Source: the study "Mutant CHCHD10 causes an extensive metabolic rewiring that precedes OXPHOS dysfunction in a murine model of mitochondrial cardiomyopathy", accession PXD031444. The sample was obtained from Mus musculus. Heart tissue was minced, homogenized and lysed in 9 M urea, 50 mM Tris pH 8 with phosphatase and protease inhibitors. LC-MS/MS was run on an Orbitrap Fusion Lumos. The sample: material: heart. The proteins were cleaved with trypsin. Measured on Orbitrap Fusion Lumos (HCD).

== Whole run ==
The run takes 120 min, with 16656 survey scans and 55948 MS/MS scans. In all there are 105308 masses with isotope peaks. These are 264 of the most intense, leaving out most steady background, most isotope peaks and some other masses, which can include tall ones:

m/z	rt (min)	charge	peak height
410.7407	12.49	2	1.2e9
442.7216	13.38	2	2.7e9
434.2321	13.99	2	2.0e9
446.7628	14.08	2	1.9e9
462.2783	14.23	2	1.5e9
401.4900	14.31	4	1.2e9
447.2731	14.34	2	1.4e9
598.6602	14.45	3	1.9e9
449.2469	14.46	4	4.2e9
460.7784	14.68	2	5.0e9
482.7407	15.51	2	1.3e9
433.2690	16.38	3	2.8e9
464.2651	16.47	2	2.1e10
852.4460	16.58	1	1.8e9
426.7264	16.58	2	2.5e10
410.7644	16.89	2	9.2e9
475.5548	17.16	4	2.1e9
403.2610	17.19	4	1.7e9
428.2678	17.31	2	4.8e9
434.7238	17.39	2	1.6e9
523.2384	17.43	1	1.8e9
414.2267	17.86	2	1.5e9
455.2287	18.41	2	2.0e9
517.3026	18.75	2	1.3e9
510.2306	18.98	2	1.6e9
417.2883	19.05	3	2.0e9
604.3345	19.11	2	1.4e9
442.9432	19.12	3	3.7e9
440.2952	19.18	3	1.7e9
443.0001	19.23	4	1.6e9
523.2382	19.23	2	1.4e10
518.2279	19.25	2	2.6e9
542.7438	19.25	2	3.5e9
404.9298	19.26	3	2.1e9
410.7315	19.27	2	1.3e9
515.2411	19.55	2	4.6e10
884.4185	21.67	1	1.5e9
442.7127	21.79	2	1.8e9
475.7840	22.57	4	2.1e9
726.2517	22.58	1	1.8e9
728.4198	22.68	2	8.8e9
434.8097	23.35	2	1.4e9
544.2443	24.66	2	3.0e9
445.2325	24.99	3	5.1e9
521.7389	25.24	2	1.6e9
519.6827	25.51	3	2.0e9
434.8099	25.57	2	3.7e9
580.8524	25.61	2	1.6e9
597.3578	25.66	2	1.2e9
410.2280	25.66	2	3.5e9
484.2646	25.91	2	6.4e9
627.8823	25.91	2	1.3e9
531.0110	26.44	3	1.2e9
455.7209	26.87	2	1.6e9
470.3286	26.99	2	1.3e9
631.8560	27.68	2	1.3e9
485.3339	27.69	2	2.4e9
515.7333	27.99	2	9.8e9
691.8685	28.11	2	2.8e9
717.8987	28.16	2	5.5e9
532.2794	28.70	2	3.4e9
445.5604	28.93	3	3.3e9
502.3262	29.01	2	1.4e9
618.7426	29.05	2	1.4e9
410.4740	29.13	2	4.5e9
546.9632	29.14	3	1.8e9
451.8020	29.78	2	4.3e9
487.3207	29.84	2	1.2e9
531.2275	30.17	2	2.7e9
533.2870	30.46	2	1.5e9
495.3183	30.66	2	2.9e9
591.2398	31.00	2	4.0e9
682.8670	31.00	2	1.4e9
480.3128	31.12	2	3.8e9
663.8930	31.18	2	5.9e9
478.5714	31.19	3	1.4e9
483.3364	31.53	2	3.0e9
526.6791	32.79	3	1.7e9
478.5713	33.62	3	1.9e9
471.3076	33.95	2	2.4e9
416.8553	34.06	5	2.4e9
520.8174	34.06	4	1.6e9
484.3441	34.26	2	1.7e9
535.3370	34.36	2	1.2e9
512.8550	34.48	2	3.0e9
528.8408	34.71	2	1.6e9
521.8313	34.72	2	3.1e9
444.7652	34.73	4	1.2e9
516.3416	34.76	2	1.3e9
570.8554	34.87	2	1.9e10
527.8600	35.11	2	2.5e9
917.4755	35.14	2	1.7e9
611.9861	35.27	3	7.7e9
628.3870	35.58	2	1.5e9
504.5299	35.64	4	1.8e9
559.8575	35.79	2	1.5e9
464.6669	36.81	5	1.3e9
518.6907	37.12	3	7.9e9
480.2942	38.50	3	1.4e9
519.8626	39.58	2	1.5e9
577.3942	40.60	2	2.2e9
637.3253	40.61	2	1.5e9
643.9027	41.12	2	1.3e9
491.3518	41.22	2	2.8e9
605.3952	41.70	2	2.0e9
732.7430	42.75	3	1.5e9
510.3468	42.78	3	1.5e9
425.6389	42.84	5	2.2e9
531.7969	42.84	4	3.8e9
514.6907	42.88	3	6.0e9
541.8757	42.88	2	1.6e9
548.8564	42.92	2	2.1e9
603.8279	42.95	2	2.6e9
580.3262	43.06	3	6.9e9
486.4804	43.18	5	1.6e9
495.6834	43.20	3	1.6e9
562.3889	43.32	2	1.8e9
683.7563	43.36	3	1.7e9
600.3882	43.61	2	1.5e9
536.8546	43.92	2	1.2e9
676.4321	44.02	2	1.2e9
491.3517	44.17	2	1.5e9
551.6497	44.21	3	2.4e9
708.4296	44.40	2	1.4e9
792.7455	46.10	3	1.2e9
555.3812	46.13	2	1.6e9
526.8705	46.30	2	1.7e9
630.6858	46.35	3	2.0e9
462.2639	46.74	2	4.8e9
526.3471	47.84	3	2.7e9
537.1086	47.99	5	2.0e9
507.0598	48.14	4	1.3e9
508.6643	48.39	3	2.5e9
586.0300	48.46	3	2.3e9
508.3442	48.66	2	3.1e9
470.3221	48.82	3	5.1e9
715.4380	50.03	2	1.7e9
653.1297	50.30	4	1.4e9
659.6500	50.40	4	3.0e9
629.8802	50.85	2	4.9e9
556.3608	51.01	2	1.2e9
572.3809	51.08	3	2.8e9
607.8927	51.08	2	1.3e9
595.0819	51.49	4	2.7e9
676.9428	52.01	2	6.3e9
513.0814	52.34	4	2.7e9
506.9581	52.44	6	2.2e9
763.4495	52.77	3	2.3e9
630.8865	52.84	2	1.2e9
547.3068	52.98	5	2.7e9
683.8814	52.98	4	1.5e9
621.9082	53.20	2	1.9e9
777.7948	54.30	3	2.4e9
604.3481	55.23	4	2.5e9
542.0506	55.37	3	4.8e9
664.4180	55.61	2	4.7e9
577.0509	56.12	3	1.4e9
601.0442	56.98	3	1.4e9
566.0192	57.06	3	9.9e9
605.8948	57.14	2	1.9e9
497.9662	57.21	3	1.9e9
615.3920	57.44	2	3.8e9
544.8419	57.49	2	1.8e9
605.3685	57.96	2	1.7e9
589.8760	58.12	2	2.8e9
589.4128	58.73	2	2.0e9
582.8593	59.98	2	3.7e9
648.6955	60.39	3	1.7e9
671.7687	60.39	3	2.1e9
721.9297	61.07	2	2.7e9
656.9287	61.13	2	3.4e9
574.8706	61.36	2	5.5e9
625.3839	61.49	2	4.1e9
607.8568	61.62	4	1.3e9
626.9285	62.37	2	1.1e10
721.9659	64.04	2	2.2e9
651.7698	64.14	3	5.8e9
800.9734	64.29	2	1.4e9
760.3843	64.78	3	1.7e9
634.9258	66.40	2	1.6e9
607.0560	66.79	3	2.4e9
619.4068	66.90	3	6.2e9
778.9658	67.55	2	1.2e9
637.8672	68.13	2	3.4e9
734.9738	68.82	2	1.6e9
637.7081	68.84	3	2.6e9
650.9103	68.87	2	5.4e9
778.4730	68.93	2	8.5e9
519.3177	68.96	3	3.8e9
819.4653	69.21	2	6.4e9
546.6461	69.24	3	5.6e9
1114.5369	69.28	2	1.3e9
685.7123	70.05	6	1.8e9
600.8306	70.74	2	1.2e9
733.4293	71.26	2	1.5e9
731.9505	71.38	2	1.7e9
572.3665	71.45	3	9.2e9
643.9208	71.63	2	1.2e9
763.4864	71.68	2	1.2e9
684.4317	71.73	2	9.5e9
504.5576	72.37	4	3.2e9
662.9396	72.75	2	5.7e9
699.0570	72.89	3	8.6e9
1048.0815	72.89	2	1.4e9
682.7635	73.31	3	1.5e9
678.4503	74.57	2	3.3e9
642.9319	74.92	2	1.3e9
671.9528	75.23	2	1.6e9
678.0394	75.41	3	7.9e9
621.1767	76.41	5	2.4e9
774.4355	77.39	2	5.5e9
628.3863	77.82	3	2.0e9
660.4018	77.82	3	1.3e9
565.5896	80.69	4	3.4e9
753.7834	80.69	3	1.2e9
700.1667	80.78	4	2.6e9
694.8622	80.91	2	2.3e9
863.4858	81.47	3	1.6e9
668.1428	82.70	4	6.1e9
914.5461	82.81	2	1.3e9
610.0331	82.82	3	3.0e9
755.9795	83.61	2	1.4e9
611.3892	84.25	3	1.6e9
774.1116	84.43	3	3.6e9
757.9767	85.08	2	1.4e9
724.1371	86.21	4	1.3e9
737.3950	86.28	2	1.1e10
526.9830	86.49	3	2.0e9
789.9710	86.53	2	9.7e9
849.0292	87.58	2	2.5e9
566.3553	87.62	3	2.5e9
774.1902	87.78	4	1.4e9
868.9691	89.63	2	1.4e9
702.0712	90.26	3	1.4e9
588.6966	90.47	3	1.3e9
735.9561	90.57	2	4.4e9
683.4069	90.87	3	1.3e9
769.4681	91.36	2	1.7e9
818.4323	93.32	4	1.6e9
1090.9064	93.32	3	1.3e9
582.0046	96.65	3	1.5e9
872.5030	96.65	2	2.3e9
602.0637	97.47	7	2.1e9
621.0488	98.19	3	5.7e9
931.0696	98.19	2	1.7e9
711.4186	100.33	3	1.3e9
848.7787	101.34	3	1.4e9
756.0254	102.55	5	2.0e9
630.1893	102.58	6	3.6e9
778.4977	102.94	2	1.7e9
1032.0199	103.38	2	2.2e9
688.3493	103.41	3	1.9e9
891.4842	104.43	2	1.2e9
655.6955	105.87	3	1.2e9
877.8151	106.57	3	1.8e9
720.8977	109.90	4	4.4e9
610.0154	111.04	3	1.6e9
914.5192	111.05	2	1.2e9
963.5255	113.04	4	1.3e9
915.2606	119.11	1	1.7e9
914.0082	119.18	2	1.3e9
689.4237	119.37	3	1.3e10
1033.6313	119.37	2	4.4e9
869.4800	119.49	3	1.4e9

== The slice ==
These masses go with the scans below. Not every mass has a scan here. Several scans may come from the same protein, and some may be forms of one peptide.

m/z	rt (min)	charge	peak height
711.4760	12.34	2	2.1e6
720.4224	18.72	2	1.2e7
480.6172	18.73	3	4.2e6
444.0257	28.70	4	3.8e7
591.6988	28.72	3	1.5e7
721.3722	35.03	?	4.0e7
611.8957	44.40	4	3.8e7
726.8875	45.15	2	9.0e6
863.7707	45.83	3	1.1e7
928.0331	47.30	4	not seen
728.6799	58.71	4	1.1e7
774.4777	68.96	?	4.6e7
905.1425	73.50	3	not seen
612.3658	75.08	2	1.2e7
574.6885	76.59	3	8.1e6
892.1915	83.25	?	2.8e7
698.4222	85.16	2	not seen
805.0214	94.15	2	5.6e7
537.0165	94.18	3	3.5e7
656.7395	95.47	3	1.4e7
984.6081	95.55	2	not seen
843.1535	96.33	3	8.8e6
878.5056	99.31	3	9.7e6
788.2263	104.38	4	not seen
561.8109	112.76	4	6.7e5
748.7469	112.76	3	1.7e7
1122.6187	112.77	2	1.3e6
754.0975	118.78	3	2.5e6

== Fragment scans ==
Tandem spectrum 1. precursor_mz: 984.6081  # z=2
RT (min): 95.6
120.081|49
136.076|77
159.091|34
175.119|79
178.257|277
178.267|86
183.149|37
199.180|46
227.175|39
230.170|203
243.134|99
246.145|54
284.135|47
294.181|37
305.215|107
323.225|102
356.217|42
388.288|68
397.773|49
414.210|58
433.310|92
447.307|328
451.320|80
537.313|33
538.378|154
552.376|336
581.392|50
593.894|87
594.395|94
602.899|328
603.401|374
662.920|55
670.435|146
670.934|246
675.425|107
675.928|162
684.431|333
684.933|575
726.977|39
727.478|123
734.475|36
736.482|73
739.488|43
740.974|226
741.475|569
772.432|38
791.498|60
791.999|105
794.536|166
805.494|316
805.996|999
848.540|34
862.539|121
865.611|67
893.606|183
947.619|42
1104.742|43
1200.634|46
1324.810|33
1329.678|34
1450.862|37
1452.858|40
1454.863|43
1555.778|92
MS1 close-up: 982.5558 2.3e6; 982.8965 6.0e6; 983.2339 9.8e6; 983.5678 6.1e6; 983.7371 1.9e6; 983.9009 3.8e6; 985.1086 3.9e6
Potential peptides:
* (tmtpro)-GK(tmtpro)VPITYLELLN (0.99)
Fragment matches: y2 246.145; b2 794.536; b3 893.606; b6^2+ 602.899; b7^2+ 684.431; b8^2+ 740.974; b9^2+ 805.494; b6-H2O^2+ 593.894; b7-H2O^2+ 675.425; a3 865.611; internal LEL 356.217; imm(Y) 136.076; intact tag 305.215; b6-H2O^2+ 13C 594.395; b6^2+ 13C 603.401; b7-H2O^2+ 13C 675.928

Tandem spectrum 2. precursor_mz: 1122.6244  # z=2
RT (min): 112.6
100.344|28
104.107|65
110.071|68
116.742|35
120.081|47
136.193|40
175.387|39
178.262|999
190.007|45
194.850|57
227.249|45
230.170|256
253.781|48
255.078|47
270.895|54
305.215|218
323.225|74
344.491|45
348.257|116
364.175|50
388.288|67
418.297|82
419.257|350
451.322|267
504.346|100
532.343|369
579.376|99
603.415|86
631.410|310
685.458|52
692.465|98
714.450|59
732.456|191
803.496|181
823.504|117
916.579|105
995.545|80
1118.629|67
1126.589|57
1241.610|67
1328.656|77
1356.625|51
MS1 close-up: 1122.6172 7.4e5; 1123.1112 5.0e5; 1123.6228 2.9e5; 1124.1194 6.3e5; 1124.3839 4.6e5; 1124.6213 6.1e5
Potential peptides:
* (tmtpro)-NLVTALSDMGDMLQK(tmtpro) (0.90)
Fragment matches: y1 451.322; y2 579.376; y3 692.465; y4 823.504; y6 995.545; y7 1126.589; y8 1241.610; y9 1328.656; b1 419.257; b2 532.343; b3 631.410; b4 732.456; b5 803.496; b6 916.579; b8 1118.629; b4-H2O 714.450; a2 504.346; a3 603.415; intact tag 305.215

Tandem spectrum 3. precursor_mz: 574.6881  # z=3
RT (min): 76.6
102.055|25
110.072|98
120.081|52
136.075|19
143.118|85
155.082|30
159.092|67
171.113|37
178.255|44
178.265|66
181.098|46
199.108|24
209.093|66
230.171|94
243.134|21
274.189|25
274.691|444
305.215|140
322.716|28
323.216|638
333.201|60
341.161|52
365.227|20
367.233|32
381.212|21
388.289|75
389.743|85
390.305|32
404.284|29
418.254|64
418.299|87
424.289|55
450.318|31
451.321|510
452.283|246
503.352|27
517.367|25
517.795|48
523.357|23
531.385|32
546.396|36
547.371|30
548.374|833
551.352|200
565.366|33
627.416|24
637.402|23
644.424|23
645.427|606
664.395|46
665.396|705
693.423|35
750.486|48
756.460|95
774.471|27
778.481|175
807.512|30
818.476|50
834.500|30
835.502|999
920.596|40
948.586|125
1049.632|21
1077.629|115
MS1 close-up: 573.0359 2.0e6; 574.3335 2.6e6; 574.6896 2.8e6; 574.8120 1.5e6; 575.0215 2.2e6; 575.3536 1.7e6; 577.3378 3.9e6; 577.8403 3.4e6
Potential peptides:
* (tmtpro)-FVNLGIEPPK(tmtpro) (0.99)
Fragment matches: y1 451.321; y2 548.374; y2^2+ 274.691; y3 645.427; y3^2+ 323.216; y4 774.471; b1 452.283; b2 551.352; b3 665.396; b4 778.481; b5 835.502; b6 948.586; b7 1077.629; y3-H2O 627.416; y4-H2O 756.460; b5-NH3 818.476; a1 424.289; a2 523.357; a3 637.402; a4 750.486; a5 807.512; a6 920.596; a7 1049.632; internal LG-CO 143.118; internal LG 171.113; internal IE 243.134; imm(E) 102.055; imm(F) 120.081; intact tag 305.215

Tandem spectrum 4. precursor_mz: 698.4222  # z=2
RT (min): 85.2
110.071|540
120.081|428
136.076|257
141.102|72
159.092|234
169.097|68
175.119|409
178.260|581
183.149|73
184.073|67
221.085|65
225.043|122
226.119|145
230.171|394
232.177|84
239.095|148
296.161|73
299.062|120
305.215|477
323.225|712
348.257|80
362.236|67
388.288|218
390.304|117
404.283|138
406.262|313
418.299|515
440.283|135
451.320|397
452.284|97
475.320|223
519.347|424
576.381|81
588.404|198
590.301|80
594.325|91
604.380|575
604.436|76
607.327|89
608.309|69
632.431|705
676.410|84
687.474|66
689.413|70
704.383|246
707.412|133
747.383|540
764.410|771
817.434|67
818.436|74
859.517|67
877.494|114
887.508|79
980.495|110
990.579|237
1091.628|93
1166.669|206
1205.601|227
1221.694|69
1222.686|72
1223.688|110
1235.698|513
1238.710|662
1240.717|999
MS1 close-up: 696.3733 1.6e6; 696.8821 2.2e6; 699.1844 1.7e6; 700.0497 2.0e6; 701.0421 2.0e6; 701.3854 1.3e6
Potential peptides:
* (tmtpro)-TLIPPTFFR (0.99)
Fragment matches: y1 175.119; y6 764.410; y7 877.494; y8 990.579; b1 406.262; b2 519.347; b3 632.431; y6-NH3 747.383; a3 604.436; p-H2O^2+ 689.413; internal PPT 296.161; internal PPTFF 590.301; imm(F) 120.081; intact tag 305.215

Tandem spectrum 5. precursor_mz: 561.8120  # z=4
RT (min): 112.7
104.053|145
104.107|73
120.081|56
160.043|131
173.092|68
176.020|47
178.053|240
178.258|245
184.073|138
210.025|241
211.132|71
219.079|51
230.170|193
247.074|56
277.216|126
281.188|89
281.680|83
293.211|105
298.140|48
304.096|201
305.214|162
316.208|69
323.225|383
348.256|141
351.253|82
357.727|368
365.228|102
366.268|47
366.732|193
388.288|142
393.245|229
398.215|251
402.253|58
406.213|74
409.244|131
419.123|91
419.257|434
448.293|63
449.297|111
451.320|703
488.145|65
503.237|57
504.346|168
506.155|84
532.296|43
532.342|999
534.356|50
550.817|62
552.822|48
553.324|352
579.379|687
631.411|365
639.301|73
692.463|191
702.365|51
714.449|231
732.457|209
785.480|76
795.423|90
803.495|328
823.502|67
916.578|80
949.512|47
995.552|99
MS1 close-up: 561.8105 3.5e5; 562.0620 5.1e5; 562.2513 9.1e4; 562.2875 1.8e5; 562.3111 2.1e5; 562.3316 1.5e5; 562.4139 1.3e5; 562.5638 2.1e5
The same neutral mass as scan 2, at another charge and at about the same time. The peaks in common include scan 2's b4, b5, b6, y1, y2, y3, y4 and y6.
Potential peptides:
* (tmtpro)-NLVTALSDMGDMLQK(tmtpro) (0.99)
Fragment matches: y1 451.320; y2 579.379; y3 692.463; y4 823.502; y6 995.552; b1 419.257; b2 532.342; b3 631.411; b4 732.457; b5 803.495; b6 916.578; y2-NH3^2+ 281.680; b4-H2O 714.449; b5-H2O 785.480; a2 504.346; internal TA 173.092; internal DM-CO 219.079; internal DM 247.074; internal DMG 304.096; internal DMGD 419.123; imm(M) 104.053; intact tag 305.214

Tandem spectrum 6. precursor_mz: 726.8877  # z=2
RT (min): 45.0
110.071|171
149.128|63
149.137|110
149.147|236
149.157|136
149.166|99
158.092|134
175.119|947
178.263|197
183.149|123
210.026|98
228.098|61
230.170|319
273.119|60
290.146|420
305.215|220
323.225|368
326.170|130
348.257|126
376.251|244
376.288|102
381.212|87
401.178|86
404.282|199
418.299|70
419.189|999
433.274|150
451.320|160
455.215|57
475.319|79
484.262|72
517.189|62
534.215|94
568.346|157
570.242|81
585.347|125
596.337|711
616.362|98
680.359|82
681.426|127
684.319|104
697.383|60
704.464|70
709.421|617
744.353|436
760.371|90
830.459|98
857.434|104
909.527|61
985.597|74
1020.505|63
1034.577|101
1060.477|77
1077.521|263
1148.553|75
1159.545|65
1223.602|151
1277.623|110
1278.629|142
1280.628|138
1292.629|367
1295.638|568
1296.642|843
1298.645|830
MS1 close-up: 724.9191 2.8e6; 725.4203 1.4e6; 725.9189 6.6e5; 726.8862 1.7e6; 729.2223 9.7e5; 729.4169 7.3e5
Potential peptides:
* (tmtpro)-AGYIPIDEDR (0.99)
Fragment matches: y1 175.119; y2 290.146; y3 419.189; y4 534.215; y6 744.353; y7 857.434; y8 1020.505; y9 1077.521; b1 376.251; b2 433.274; b3 596.337; b4 709.421; b7 1034.577; y1-NH3 158.092; y2-NH3 273.119; y3-H2O 401.178; y4-NH3 517.189; a1 348.257; a3 568.346; a4 681.426; internal PID 326.170; internal PIDE 455.215; internal PIDED 570.242; intact tag 305.215

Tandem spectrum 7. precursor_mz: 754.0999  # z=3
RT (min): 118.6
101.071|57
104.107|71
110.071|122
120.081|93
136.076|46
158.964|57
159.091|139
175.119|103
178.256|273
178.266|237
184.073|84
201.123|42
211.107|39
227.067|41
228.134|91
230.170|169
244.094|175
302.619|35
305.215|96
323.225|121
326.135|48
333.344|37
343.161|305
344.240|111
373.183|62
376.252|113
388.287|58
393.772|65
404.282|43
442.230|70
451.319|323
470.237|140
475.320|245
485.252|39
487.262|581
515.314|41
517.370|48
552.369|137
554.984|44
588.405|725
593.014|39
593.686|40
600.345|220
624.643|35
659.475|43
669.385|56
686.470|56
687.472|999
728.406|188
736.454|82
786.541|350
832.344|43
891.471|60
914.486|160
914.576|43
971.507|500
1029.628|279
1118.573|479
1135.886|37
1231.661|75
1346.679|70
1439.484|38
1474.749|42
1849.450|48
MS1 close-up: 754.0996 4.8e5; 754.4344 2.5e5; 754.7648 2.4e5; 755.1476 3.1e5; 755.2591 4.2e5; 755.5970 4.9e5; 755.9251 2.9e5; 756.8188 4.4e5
Potential peptides:
* (tmtpro)-AVIVVQDIFGWQLPNTR (0.99)
Fragment matches: y1 175.119; y4 487.262; y5 600.345; y6 728.406; y7 914.486; y8 971.507; y9 1118.573; y10 1231.661; y11 1346.679; y12 1474.749; b1 376.252; b2 475.320; b3 588.405; b4 687.472; b5 786.541; b7 1029.628; y3-NH3 373.183; y4-NH3 470.237; a4 659.475; internal VQ 228.134; internal QD 244.094; internal VQD 343.161; internal VVQD 442.230; internal GWQL 485.252; imm(Q) 101.071; imm(F) 120.081; imm(W) 159.091; intact tag 305.215

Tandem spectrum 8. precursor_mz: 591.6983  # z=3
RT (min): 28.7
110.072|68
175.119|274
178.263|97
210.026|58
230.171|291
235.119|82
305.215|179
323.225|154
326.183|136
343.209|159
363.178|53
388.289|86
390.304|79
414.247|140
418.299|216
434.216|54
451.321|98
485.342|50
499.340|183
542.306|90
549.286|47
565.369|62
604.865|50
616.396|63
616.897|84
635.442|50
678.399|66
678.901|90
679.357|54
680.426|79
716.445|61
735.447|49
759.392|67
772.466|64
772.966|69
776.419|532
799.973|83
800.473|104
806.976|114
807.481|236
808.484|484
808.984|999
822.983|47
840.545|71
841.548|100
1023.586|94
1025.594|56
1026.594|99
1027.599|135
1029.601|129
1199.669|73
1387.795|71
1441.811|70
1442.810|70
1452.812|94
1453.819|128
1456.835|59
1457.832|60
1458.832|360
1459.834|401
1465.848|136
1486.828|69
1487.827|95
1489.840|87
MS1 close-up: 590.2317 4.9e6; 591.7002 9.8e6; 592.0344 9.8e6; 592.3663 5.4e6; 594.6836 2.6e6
Potential peptides:
* (tmtpro)-LFK(tmtpro)PHQAPAR (0.99)
Fragment matches: y1 175.119; y3 343.209; y4 414.247; y5 542.306; y7 776.419; y8^2+ 604.865; y9^2+ 678.399; b1 418.299; b2 565.369; b3^2+ 499.340; b5^2+ 616.396; b6^2+ 680.426; y3-NH3 326.183; y7-NH3 759.392; a1 390.304; internal PHQ 363.178; internal PHQA 434.216; imm(H) 110.072; intact tag 305.215; b5^2+ 13C 616.897; y9^2+ 13C 678.901

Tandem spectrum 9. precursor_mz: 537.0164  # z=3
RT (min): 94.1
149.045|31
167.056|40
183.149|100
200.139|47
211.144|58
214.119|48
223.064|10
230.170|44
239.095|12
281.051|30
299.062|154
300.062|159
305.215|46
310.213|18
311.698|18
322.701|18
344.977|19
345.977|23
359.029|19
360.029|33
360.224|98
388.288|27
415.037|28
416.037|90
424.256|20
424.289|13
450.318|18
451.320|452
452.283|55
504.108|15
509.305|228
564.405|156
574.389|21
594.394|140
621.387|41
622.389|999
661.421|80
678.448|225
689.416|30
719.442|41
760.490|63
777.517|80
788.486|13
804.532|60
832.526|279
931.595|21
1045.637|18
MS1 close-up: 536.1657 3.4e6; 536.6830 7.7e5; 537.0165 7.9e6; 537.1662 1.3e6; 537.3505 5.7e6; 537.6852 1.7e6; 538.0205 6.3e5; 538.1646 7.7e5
Potential peptides:
* (tmtpro)-FGLPIVNLK(tmtpro) (0.99)
Fragment matches: y1 451.320; y2 564.405; y3 678.448; y4 777.517; b1 452.283; b2 509.305; b3 622.389; b4 719.442; b5 832.526; b6 931.595; b7 1045.637; y3-NH3 661.421; y4-NH3 760.490; a1 424.289; a3 594.394; a5 804.532; internal LP-CO 183.149; internal LP 211.144; internal VN 214.119; internal PIV 310.213; internal PIVN 424.256; intact tag 305.215

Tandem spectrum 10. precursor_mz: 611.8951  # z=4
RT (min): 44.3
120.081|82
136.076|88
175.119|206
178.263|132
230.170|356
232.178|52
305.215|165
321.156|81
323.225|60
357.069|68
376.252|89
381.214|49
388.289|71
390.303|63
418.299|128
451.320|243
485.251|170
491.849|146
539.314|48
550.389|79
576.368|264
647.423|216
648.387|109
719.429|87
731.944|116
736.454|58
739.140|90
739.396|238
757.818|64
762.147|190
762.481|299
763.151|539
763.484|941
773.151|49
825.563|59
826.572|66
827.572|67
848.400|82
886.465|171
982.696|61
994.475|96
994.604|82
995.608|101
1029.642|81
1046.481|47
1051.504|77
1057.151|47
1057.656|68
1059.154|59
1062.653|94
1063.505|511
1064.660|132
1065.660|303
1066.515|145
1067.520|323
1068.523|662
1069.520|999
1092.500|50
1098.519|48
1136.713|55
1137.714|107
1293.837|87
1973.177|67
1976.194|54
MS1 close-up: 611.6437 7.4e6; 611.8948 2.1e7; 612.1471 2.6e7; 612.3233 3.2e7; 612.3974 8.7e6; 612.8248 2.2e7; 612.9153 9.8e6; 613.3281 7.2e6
Potential peptides:
* (tmtpro)-LTEAK(tmtpro)PVDK(tmtpro)VK(tmtpro) (0.99)
Fragment matches: y1 451.320; y2 550.389; y3 982.696; y3^2+ 491.849; y6 1293.837; y6^2+ 647.423; b1 418.299; b3 648.387; b4 719.429; b5^2+ 576.368; b8^2+ 731.944; a1 390.303; intact tag 305.215
Probably mixed in: (tmtpro)-AYAEFYR, 2+, precursor 612.32. Ions: y1 175.119; y3 485.251; b2 539.314; b4 739.396; y6 848.400; b5 886.465

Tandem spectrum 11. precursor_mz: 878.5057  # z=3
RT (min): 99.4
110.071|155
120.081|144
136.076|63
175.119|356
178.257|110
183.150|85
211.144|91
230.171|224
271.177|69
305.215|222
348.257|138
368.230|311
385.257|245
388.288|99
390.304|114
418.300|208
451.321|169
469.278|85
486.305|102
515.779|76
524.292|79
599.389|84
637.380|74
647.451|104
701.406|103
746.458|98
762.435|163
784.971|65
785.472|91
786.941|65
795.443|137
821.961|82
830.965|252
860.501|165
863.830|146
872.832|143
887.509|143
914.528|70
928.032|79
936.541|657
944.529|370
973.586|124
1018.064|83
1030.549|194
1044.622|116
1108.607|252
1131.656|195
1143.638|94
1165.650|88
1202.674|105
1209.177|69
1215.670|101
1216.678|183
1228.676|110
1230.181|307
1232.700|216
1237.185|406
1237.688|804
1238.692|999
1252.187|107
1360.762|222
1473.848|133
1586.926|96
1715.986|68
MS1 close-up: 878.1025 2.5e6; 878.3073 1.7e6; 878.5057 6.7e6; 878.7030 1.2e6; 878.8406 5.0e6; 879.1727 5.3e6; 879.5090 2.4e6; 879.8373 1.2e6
Potential peptides:
* (tmtpro)-IGTADRELIQTSALNFLTPLR (0.99)
Fragment matches: y1 175.119; y3 385.257; y4 486.305; y5 599.389; y6 746.458; y7 860.501; y8 973.586; y9 1044.622; y10 1131.656; y11 1232.700; y12 1360.762; y13 1473.848; y14 1586.926; y15 1715.986; y16^2+ 936.541; y20^2+ 1108.607; b1 418.300; b5 762.435; b7^2+ 524.292; b9^2+ 637.380; b10^2+ 701.406; b12^2+ 795.443; b13^2+ 830.965; b14^2+ 887.509; b15^2+ 944.529; b16^2+ 1018.064; y2-NH3 271.177; y3-NH3 368.230; y4-NH3 469.278; y11-NH3 1215.670; y14-H2O^2+ 784.971; y16-NH3^2+ 928.032; b7-NH3 1030.549; b7-NH3^2+ 515.779; b8-NH3 1143.638; b12-NH3^2+ 786.941; b13-H2O^2+ 821.961; a1 390.304; p-NH3^3+ 872.832; internal PL-CO 183.150; internal PL 211.144; imm(F) 120.081; intact tag 305.215; y14-H2O^2+ 13C 785.472

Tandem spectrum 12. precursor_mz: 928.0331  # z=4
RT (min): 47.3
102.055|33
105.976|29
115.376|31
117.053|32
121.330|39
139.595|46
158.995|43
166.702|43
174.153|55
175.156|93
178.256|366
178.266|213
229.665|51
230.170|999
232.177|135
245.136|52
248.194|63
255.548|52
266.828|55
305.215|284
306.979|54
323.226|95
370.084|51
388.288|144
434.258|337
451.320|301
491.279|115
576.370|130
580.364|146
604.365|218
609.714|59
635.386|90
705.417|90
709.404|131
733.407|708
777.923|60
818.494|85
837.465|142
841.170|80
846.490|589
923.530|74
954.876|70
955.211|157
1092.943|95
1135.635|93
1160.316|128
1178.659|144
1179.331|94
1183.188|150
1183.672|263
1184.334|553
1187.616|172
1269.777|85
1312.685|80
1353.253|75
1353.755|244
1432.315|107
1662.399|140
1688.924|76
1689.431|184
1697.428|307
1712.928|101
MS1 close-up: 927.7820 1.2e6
Potential peptides: no reliable match

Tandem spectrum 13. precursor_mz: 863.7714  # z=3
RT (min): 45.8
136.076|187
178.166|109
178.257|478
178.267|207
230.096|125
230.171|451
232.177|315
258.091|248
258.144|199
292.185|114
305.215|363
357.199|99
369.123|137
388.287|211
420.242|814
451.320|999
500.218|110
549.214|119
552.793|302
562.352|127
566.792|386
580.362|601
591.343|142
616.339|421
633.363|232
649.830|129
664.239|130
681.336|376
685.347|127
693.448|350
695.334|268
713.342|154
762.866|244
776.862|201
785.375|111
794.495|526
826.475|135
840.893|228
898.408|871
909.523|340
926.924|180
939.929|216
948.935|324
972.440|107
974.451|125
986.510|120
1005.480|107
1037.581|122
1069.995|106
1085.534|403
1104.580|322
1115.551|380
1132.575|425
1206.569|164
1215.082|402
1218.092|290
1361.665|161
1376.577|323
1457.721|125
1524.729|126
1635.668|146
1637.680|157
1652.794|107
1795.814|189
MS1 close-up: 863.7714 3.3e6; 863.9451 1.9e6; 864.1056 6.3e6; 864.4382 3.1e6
Potential peptides:
* (tmtpro)-DGRPLC(cam)EPC(cam)YQDTLEK(tmtpro) (0.99)
Fragment matches: y1 451.320; y2 580.362; y3 693.448; y4 794.495; y5 909.523; y6 1037.581; y9 1457.721; y15^2+ 1085.534; b1 420.242; b3 633.363; b7 1132.575; b7^2+ 566.792; b9^2+ 695.334; b10^2+ 776.862; b11^2+ 840.893; b12 1795.814; b12^2+ 898.408; b13^2+ 948.935; b14^2+ 1005.480; b15^2+ 1069.995; y2-H2O 562.352; y10-NH3^2+ 785.375; b3-NH3 616.339; b4-NH3^2+ 357.199; b5-NH3 826.475; b6-NH3 986.510; b7-NH3 1115.551; b13-H2O^2+ 939.929; a7 1104.580; internal PC(cam)-CO 230.096; internal PC(cam) 258.091; internal PLC(cam)E 500.218; internal PC(cam)YQ 549.214; internal PC(cam)YQD 664.239; imm(Y) 136.076; intact tag 305.215

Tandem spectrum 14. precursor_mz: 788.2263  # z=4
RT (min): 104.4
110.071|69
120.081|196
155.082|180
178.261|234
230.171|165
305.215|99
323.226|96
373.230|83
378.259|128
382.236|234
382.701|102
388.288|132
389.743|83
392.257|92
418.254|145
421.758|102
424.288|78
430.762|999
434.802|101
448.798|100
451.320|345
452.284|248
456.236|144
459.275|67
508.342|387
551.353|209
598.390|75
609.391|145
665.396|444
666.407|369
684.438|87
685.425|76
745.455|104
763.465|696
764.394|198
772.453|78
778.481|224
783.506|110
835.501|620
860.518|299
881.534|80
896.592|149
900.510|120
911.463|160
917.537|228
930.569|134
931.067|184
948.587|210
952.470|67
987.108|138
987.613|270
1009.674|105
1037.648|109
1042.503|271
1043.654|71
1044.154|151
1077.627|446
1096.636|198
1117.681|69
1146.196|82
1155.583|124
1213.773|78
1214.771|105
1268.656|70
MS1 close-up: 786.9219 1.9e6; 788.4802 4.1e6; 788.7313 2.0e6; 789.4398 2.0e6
Against scan 3, the neutral mass is about 1427.83 Da heavier. Recurring here: that scan's b1, b2, b3, b4, b5, b6, b7 and y1.
Potential peptides:
* (tmtpro)-FVNLGIEPPK(tmtpro)GVLLFGPPGTGK(tmtpro) (0.99)
Fragment matches: y1 451.320; y2 508.342; y3 609.391; y4 666.407; y5 763.465; y5^2+ 382.236; y6 860.518; y6^2+ 430.762; y7 917.537; y7^2+ 459.275; b1 452.284; b2 551.353; b3 665.396; b4 778.481; b5 835.501; b6 948.587; b7 1077.627; b12^2+ 930.569; b13^2+ 987.108; b14^2+ 1043.654; y5-H2O 745.455; y5-H2O^2+ 373.230; y6-H2O^2+ 421.758; y7-NH3 900.510; a1 424.288; internal GP 155.082; internal PPK(tmtpro)G 684.438; internal PPK(tmtpro)GV 783.506; internal PPK(tmtpro)GVL 896.592; imm(F) 120.081; intact tag 305.215; b12^2+ 13C 931.067; b13^2+ 13C 987.613; b14^2+ 13C 1044.154

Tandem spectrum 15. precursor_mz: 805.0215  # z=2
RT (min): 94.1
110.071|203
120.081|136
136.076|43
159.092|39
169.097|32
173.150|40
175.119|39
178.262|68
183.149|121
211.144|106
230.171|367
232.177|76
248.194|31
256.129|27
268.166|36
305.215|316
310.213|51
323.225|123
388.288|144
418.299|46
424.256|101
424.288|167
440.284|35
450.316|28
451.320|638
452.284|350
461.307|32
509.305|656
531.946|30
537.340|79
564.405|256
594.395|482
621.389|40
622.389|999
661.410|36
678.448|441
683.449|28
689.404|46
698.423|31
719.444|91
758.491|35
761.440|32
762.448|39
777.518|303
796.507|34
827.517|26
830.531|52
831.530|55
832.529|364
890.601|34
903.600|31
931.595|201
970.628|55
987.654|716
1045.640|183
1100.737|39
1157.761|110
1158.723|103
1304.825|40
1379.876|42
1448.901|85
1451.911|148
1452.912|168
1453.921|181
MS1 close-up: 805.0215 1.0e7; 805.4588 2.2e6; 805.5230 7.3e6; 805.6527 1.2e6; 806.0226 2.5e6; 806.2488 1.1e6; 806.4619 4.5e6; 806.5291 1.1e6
The same neutral mass as scan 9, at another charge and at about the same time. Shared peaks include scan 9's b4, b5, b6, b7, y1, y2, y3 and y4.
Potential peptides:
* (tmtpro)-FGLPIVNLK(tmtpro) (0.99)
Fragment matches: y1 451.320; y2 564.405; y3 678.448; y4 777.518; y5 890.601; y6 987.654; y7 1100.737; y8 1157.761; b1 452.284; b2 509.305; b3 622.389; b4 719.444; b5 832.529; b6 931.595; b7 1045.640; b8 1158.723; y6-NH3 970.628; a1 424.288; a3 594.395; a6 903.600; p-NH3^2+ 796.507; internal LP-CO 183.149; internal LP 211.144; internal GLP 268.166; internal PIV 310.213; internal PIVN 424.256; internal PIVNL 537.340; imm(F) 120.081; intact tag 305.215

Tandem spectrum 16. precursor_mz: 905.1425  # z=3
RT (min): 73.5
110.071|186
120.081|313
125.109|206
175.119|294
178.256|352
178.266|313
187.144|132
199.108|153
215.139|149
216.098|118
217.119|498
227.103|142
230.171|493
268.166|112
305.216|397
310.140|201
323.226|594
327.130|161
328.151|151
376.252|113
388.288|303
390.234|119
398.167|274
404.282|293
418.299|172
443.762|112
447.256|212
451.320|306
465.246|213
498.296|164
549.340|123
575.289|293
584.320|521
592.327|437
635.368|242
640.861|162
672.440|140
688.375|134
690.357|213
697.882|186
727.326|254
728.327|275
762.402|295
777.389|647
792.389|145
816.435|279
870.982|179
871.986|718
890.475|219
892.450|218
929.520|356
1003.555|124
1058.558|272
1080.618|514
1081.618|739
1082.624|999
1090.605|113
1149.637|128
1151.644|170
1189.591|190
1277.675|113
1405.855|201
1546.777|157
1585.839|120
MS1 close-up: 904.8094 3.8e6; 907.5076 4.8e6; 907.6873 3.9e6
Potential peptides: unidentified

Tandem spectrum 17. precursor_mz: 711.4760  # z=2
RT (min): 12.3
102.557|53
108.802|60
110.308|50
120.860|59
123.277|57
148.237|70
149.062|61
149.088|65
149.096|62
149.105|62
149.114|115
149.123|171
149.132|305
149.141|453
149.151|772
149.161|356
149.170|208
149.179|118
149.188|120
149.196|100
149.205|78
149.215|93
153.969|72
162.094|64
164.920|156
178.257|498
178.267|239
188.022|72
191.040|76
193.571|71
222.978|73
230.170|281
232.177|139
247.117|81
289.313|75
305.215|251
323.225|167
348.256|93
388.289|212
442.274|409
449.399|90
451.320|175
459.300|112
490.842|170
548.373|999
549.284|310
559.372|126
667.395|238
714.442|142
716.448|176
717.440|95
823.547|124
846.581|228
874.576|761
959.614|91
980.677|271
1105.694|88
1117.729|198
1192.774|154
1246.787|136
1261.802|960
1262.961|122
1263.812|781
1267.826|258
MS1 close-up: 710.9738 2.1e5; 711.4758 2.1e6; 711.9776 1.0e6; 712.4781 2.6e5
Potential peptides: none found

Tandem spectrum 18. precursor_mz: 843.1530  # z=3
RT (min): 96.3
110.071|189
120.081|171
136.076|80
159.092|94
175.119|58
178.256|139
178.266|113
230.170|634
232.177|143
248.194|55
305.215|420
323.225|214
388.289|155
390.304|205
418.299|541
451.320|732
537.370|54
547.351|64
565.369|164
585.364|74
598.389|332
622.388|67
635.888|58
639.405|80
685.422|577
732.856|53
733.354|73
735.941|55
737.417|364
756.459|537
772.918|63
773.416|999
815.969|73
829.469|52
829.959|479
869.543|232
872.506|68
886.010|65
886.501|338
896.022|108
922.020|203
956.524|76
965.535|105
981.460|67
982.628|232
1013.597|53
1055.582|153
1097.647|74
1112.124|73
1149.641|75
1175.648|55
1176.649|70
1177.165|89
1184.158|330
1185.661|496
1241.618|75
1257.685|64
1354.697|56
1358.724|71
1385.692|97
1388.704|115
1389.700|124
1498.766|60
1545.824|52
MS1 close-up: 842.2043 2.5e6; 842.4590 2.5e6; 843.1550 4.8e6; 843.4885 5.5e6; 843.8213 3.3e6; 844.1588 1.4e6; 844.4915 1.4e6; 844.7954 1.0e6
Potential peptides:
* (tmtpro)-LFGDK(tmtpro)TC(cam)DLLASFK(tmtpro) (0.99)
Fragment matches: y1 451.320; y2 598.389; y3 685.422; y4 756.459; y5 869.543; y6 982.628; y7 1097.647; y8 1257.685; y9 1358.724; y10^2+ 896.022; y13^2+ 1055.582; b1 418.299; b2 565.369; b3 622.388; b4 737.417; b5^2+ 585.364; b6^2+ 635.888; b8 1545.824; b8^2+ 773.416; b9^2+ 829.959; b10^2+ 886.501; b11^2+ 922.020; b12^2+ 965.535; b12-H2O^2+ 956.524; a1 390.304; a2 537.370; imm(F) 120.081; intact tag 305.215

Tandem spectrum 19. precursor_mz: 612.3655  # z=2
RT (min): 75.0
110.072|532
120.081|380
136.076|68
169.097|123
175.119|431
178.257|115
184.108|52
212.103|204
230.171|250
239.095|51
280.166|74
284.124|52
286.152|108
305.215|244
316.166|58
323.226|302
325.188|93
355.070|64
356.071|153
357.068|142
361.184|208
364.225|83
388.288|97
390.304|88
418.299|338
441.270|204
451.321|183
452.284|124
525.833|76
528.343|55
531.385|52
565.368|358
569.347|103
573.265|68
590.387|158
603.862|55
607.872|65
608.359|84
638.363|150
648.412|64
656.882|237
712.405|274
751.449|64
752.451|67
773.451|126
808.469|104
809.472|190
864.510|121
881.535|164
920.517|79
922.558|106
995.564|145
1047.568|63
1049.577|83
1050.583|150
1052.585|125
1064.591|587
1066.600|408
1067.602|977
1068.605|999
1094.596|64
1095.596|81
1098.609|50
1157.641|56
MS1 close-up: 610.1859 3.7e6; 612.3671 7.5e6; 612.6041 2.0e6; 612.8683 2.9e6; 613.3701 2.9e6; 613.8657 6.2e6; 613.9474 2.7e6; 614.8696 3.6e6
Potential peptides:
* (tmtpro)-FWIGLQR (0.90)
Fragment matches: y1 175.119; b1 452.284; b2 638.363; b3 751.449; b4 808.469; y2-NH3 286.152; y5-NH3 569.347; imm(F) 120.081; intact tag 305.215

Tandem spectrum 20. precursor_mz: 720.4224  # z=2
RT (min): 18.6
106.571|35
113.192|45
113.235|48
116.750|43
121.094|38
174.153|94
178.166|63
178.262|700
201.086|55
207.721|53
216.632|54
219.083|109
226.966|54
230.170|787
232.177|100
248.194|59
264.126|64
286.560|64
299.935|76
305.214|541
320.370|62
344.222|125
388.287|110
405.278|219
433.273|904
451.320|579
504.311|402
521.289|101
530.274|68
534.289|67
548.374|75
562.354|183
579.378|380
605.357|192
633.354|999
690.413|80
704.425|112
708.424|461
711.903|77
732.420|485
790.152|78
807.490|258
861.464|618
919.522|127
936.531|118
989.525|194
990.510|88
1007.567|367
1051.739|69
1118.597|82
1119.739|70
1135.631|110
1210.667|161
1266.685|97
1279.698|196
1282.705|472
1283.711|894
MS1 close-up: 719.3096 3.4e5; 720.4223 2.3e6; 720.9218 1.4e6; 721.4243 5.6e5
Potential peptides:
* (tmtpro)-QAEVEQK(tmtpro) (0.99)
Fragment matches: y1 451.320; y2 579.378; y3 708.424; y4 807.490; y5 936.531; y6 1007.567; b1 433.273; b2 504.311; b3 633.354; b4 732.420; b5 861.464; b6 989.525; y2-NH3 562.354; y3-H2O 690.413; a1 405.278; a3 605.357; a4 704.425; p-NH3^2+ 711.903; internal AE 201.086; intact tag 305.214

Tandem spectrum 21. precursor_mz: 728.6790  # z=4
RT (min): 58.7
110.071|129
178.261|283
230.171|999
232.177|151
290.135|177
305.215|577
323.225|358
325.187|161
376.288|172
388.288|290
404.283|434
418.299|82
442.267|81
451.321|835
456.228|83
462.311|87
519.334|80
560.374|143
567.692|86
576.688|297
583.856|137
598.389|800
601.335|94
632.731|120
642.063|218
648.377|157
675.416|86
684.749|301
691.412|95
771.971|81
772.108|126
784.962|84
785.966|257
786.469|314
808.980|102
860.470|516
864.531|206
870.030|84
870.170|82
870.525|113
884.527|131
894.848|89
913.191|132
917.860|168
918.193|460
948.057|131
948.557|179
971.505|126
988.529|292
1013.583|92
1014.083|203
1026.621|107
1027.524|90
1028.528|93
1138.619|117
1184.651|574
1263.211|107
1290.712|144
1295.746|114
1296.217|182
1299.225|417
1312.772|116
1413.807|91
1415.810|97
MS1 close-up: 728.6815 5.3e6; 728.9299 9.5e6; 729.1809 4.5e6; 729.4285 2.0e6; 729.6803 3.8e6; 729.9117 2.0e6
Potential peptides:
* (tmtpro)-VSK(tmtpro)NEEK(tmtpro)PVQMMFK(tmtpro) (0.99)
Fragment matches: y1 451.321; y2 598.389; y4 860.470; y5 988.529; y7 1184.651; y8^2+ 808.980; b1 404.283; b3^2+ 462.311; b4^2+ 519.334; b5^2+ 583.856; b6 1295.746; b6^2+ 648.377; b7^2+ 864.531; b7^3+ 576.688; b9^3+ 642.063; b10^2+ 1026.621; b10^3+ 684.749; b12^3+ 772.108; y5-NH3 971.505; a1 376.288; internal PVQ 325.187; internal PVQM 456.228; intact tag 305.215

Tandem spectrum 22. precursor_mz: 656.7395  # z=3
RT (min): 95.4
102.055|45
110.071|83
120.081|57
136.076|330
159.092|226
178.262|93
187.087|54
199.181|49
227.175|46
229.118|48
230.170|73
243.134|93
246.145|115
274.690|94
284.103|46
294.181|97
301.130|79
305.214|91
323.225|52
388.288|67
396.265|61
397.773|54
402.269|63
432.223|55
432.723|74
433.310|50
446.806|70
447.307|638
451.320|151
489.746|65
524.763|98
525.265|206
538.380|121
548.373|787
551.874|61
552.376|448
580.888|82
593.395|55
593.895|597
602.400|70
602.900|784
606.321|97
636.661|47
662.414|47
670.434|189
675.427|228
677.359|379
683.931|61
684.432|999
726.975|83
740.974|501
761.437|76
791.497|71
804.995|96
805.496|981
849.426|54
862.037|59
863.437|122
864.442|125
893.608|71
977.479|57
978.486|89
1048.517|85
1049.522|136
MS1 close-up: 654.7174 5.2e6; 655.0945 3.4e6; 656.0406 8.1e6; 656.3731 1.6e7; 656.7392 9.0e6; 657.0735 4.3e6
Same neutral mass as scan 1, in a different charge state and at about the same time. Shared peaks include that scan's b3, b6^2+, b7^2+, b8^2+, b9^2+ and y2.
Potential peptides:
* (tmtpro)-GK(tmtpro)VPITYLELLN (0.99)
Fragment matches: y2 246.145; b2^2+ 397.773; b3 893.608; b3^2+ 447.307; b5^2+ 552.376; b6^2+ 602.900; b7^2+ 684.432; b8^2+ 740.974; b9^2+ 805.496; b10^2+ 862.037; y2-NH3 229.118; b6-H2O^2+ 593.895; b7-H2O^2+ 675.427; internal LL-CO 199.181; internal LL 227.175; internal LE 243.134; imm(E) 102.055; imm(Y) 136.076; intact tag 305.214
Probably mixed in: (tmtpro)-WDAWNALGSLPK(tmtpro), 3+, precursor 656.04. Ions: y1 451.320; y2 548.373; b2 606.321; b3 677.359; b4 863.437; b5 977.479; b6 1048.517

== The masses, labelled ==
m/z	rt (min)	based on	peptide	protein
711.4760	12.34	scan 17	no label	-
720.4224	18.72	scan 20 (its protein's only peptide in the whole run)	(tmtpro)-QAEVEQK(tmtpro)	Comtd1 (rests on one peptide)
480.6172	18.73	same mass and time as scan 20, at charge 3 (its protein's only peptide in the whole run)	(tmtpro)-QAEVEQK(tmtpro)	Comtd1 (rests on one peptide)
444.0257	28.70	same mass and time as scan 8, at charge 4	(tmtpro)-LFK(tmtpro)PHQAPAR	Eif3h
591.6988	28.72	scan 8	(tmtpro)-LFK(tmtpro)PHQAPAR	Eif3h
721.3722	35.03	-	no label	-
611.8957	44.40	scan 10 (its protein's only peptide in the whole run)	(tmtpro)-LTEAK(tmtpro)PVDK(tmtpro)VK(tmtpro)	Mrpl12 (rests on one peptide)
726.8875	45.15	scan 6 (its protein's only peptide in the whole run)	(tmtpro)-AGYIPIDEDR	Sgcb (rests on one peptide)
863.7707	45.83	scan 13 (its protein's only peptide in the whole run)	(tmtpro)-DGRPLC(cam)EPC(cam)YQDTLEK(tmtpro)	Fblim1 (rests on one peptide)
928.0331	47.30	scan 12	no label	-
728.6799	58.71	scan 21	(tmtpro)-VSK(tmtpro)NEEK(tmtpro)PVQMMFK(tmtpro)	Serpinb6
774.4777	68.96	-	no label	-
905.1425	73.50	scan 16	no label	-
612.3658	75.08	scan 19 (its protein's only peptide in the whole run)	(tmtpro)-FWIGLQR	Cd93 (rests on one peptide)
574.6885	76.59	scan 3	(tmtpro)-FVNLGIEPPK(tmtpro)	Psmc2
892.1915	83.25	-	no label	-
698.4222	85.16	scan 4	(tmtpro)-TLIPPTFFR	Col15a1
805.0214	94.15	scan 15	(tmtpro)-FGLPIVNLK(tmtpro)	Col15a1
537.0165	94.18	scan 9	(tmtpro)-FGLPIVNLK(tmtpro)	Col15a1
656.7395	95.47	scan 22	(tmtpro)-GK(tmtpro)VPITYLELLN	Sh3glb1
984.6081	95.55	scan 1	(tmtpro)-GK(tmtpro)VPITYLELLN	Sh3glb1
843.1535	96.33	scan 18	(tmtpro)-LFGDK(tmtpro)TC(cam)DLLASFK(tmtpro)	Serpinb6
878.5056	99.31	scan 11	(tmtpro)-IGTADRELIQTSALNFLTPLR	Sh3glb1
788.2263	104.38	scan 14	(tmtpro)-FVNLGIEPPK(tmtpro)GVLLFGPPGTGK(tmtpro)	Psmc2
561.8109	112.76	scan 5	(tmtpro)-NLVTALSDMGDMLQK(tmtpro)	Col15a1
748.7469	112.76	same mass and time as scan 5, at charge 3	(tmtpro)-NLVTALSDMGDMLQK(tmtpro)	Col15a1
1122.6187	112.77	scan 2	(tmtpro)-NLVTALSDMGDMLQK(tmtpro)	Col15a1
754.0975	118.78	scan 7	(tmtpro)-AVIVVQDIFGWQLPNTR	Cmbl

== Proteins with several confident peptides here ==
- Scans 1, 11 and 22: 2 peptides of Endophilin-B1 (Sh3glb1, Q9JK48). These scans cover residues 128-148 and 354-365 of its 365 residues.
- Scans 2, 4, 5, 9 and 15: 3 peptides of Collagen alpha-1(XV) chain (Col15a1, O35206). These scans cover residues 81-89, 1112-1126 and 1250-1258 of its 1367 residues.
- Scans 3 and 14: 2 peptides of 26S proteasome regulatory subunit 7 (Psmc2, P46471). These scans cover residues 201-222 of its 433 residues.
- Scans 18 and 21: 2 peptides of Serpin B6 (Serpinb6, Q60854). These scans cover residues 96-109 and 191-204 of its 378 residues.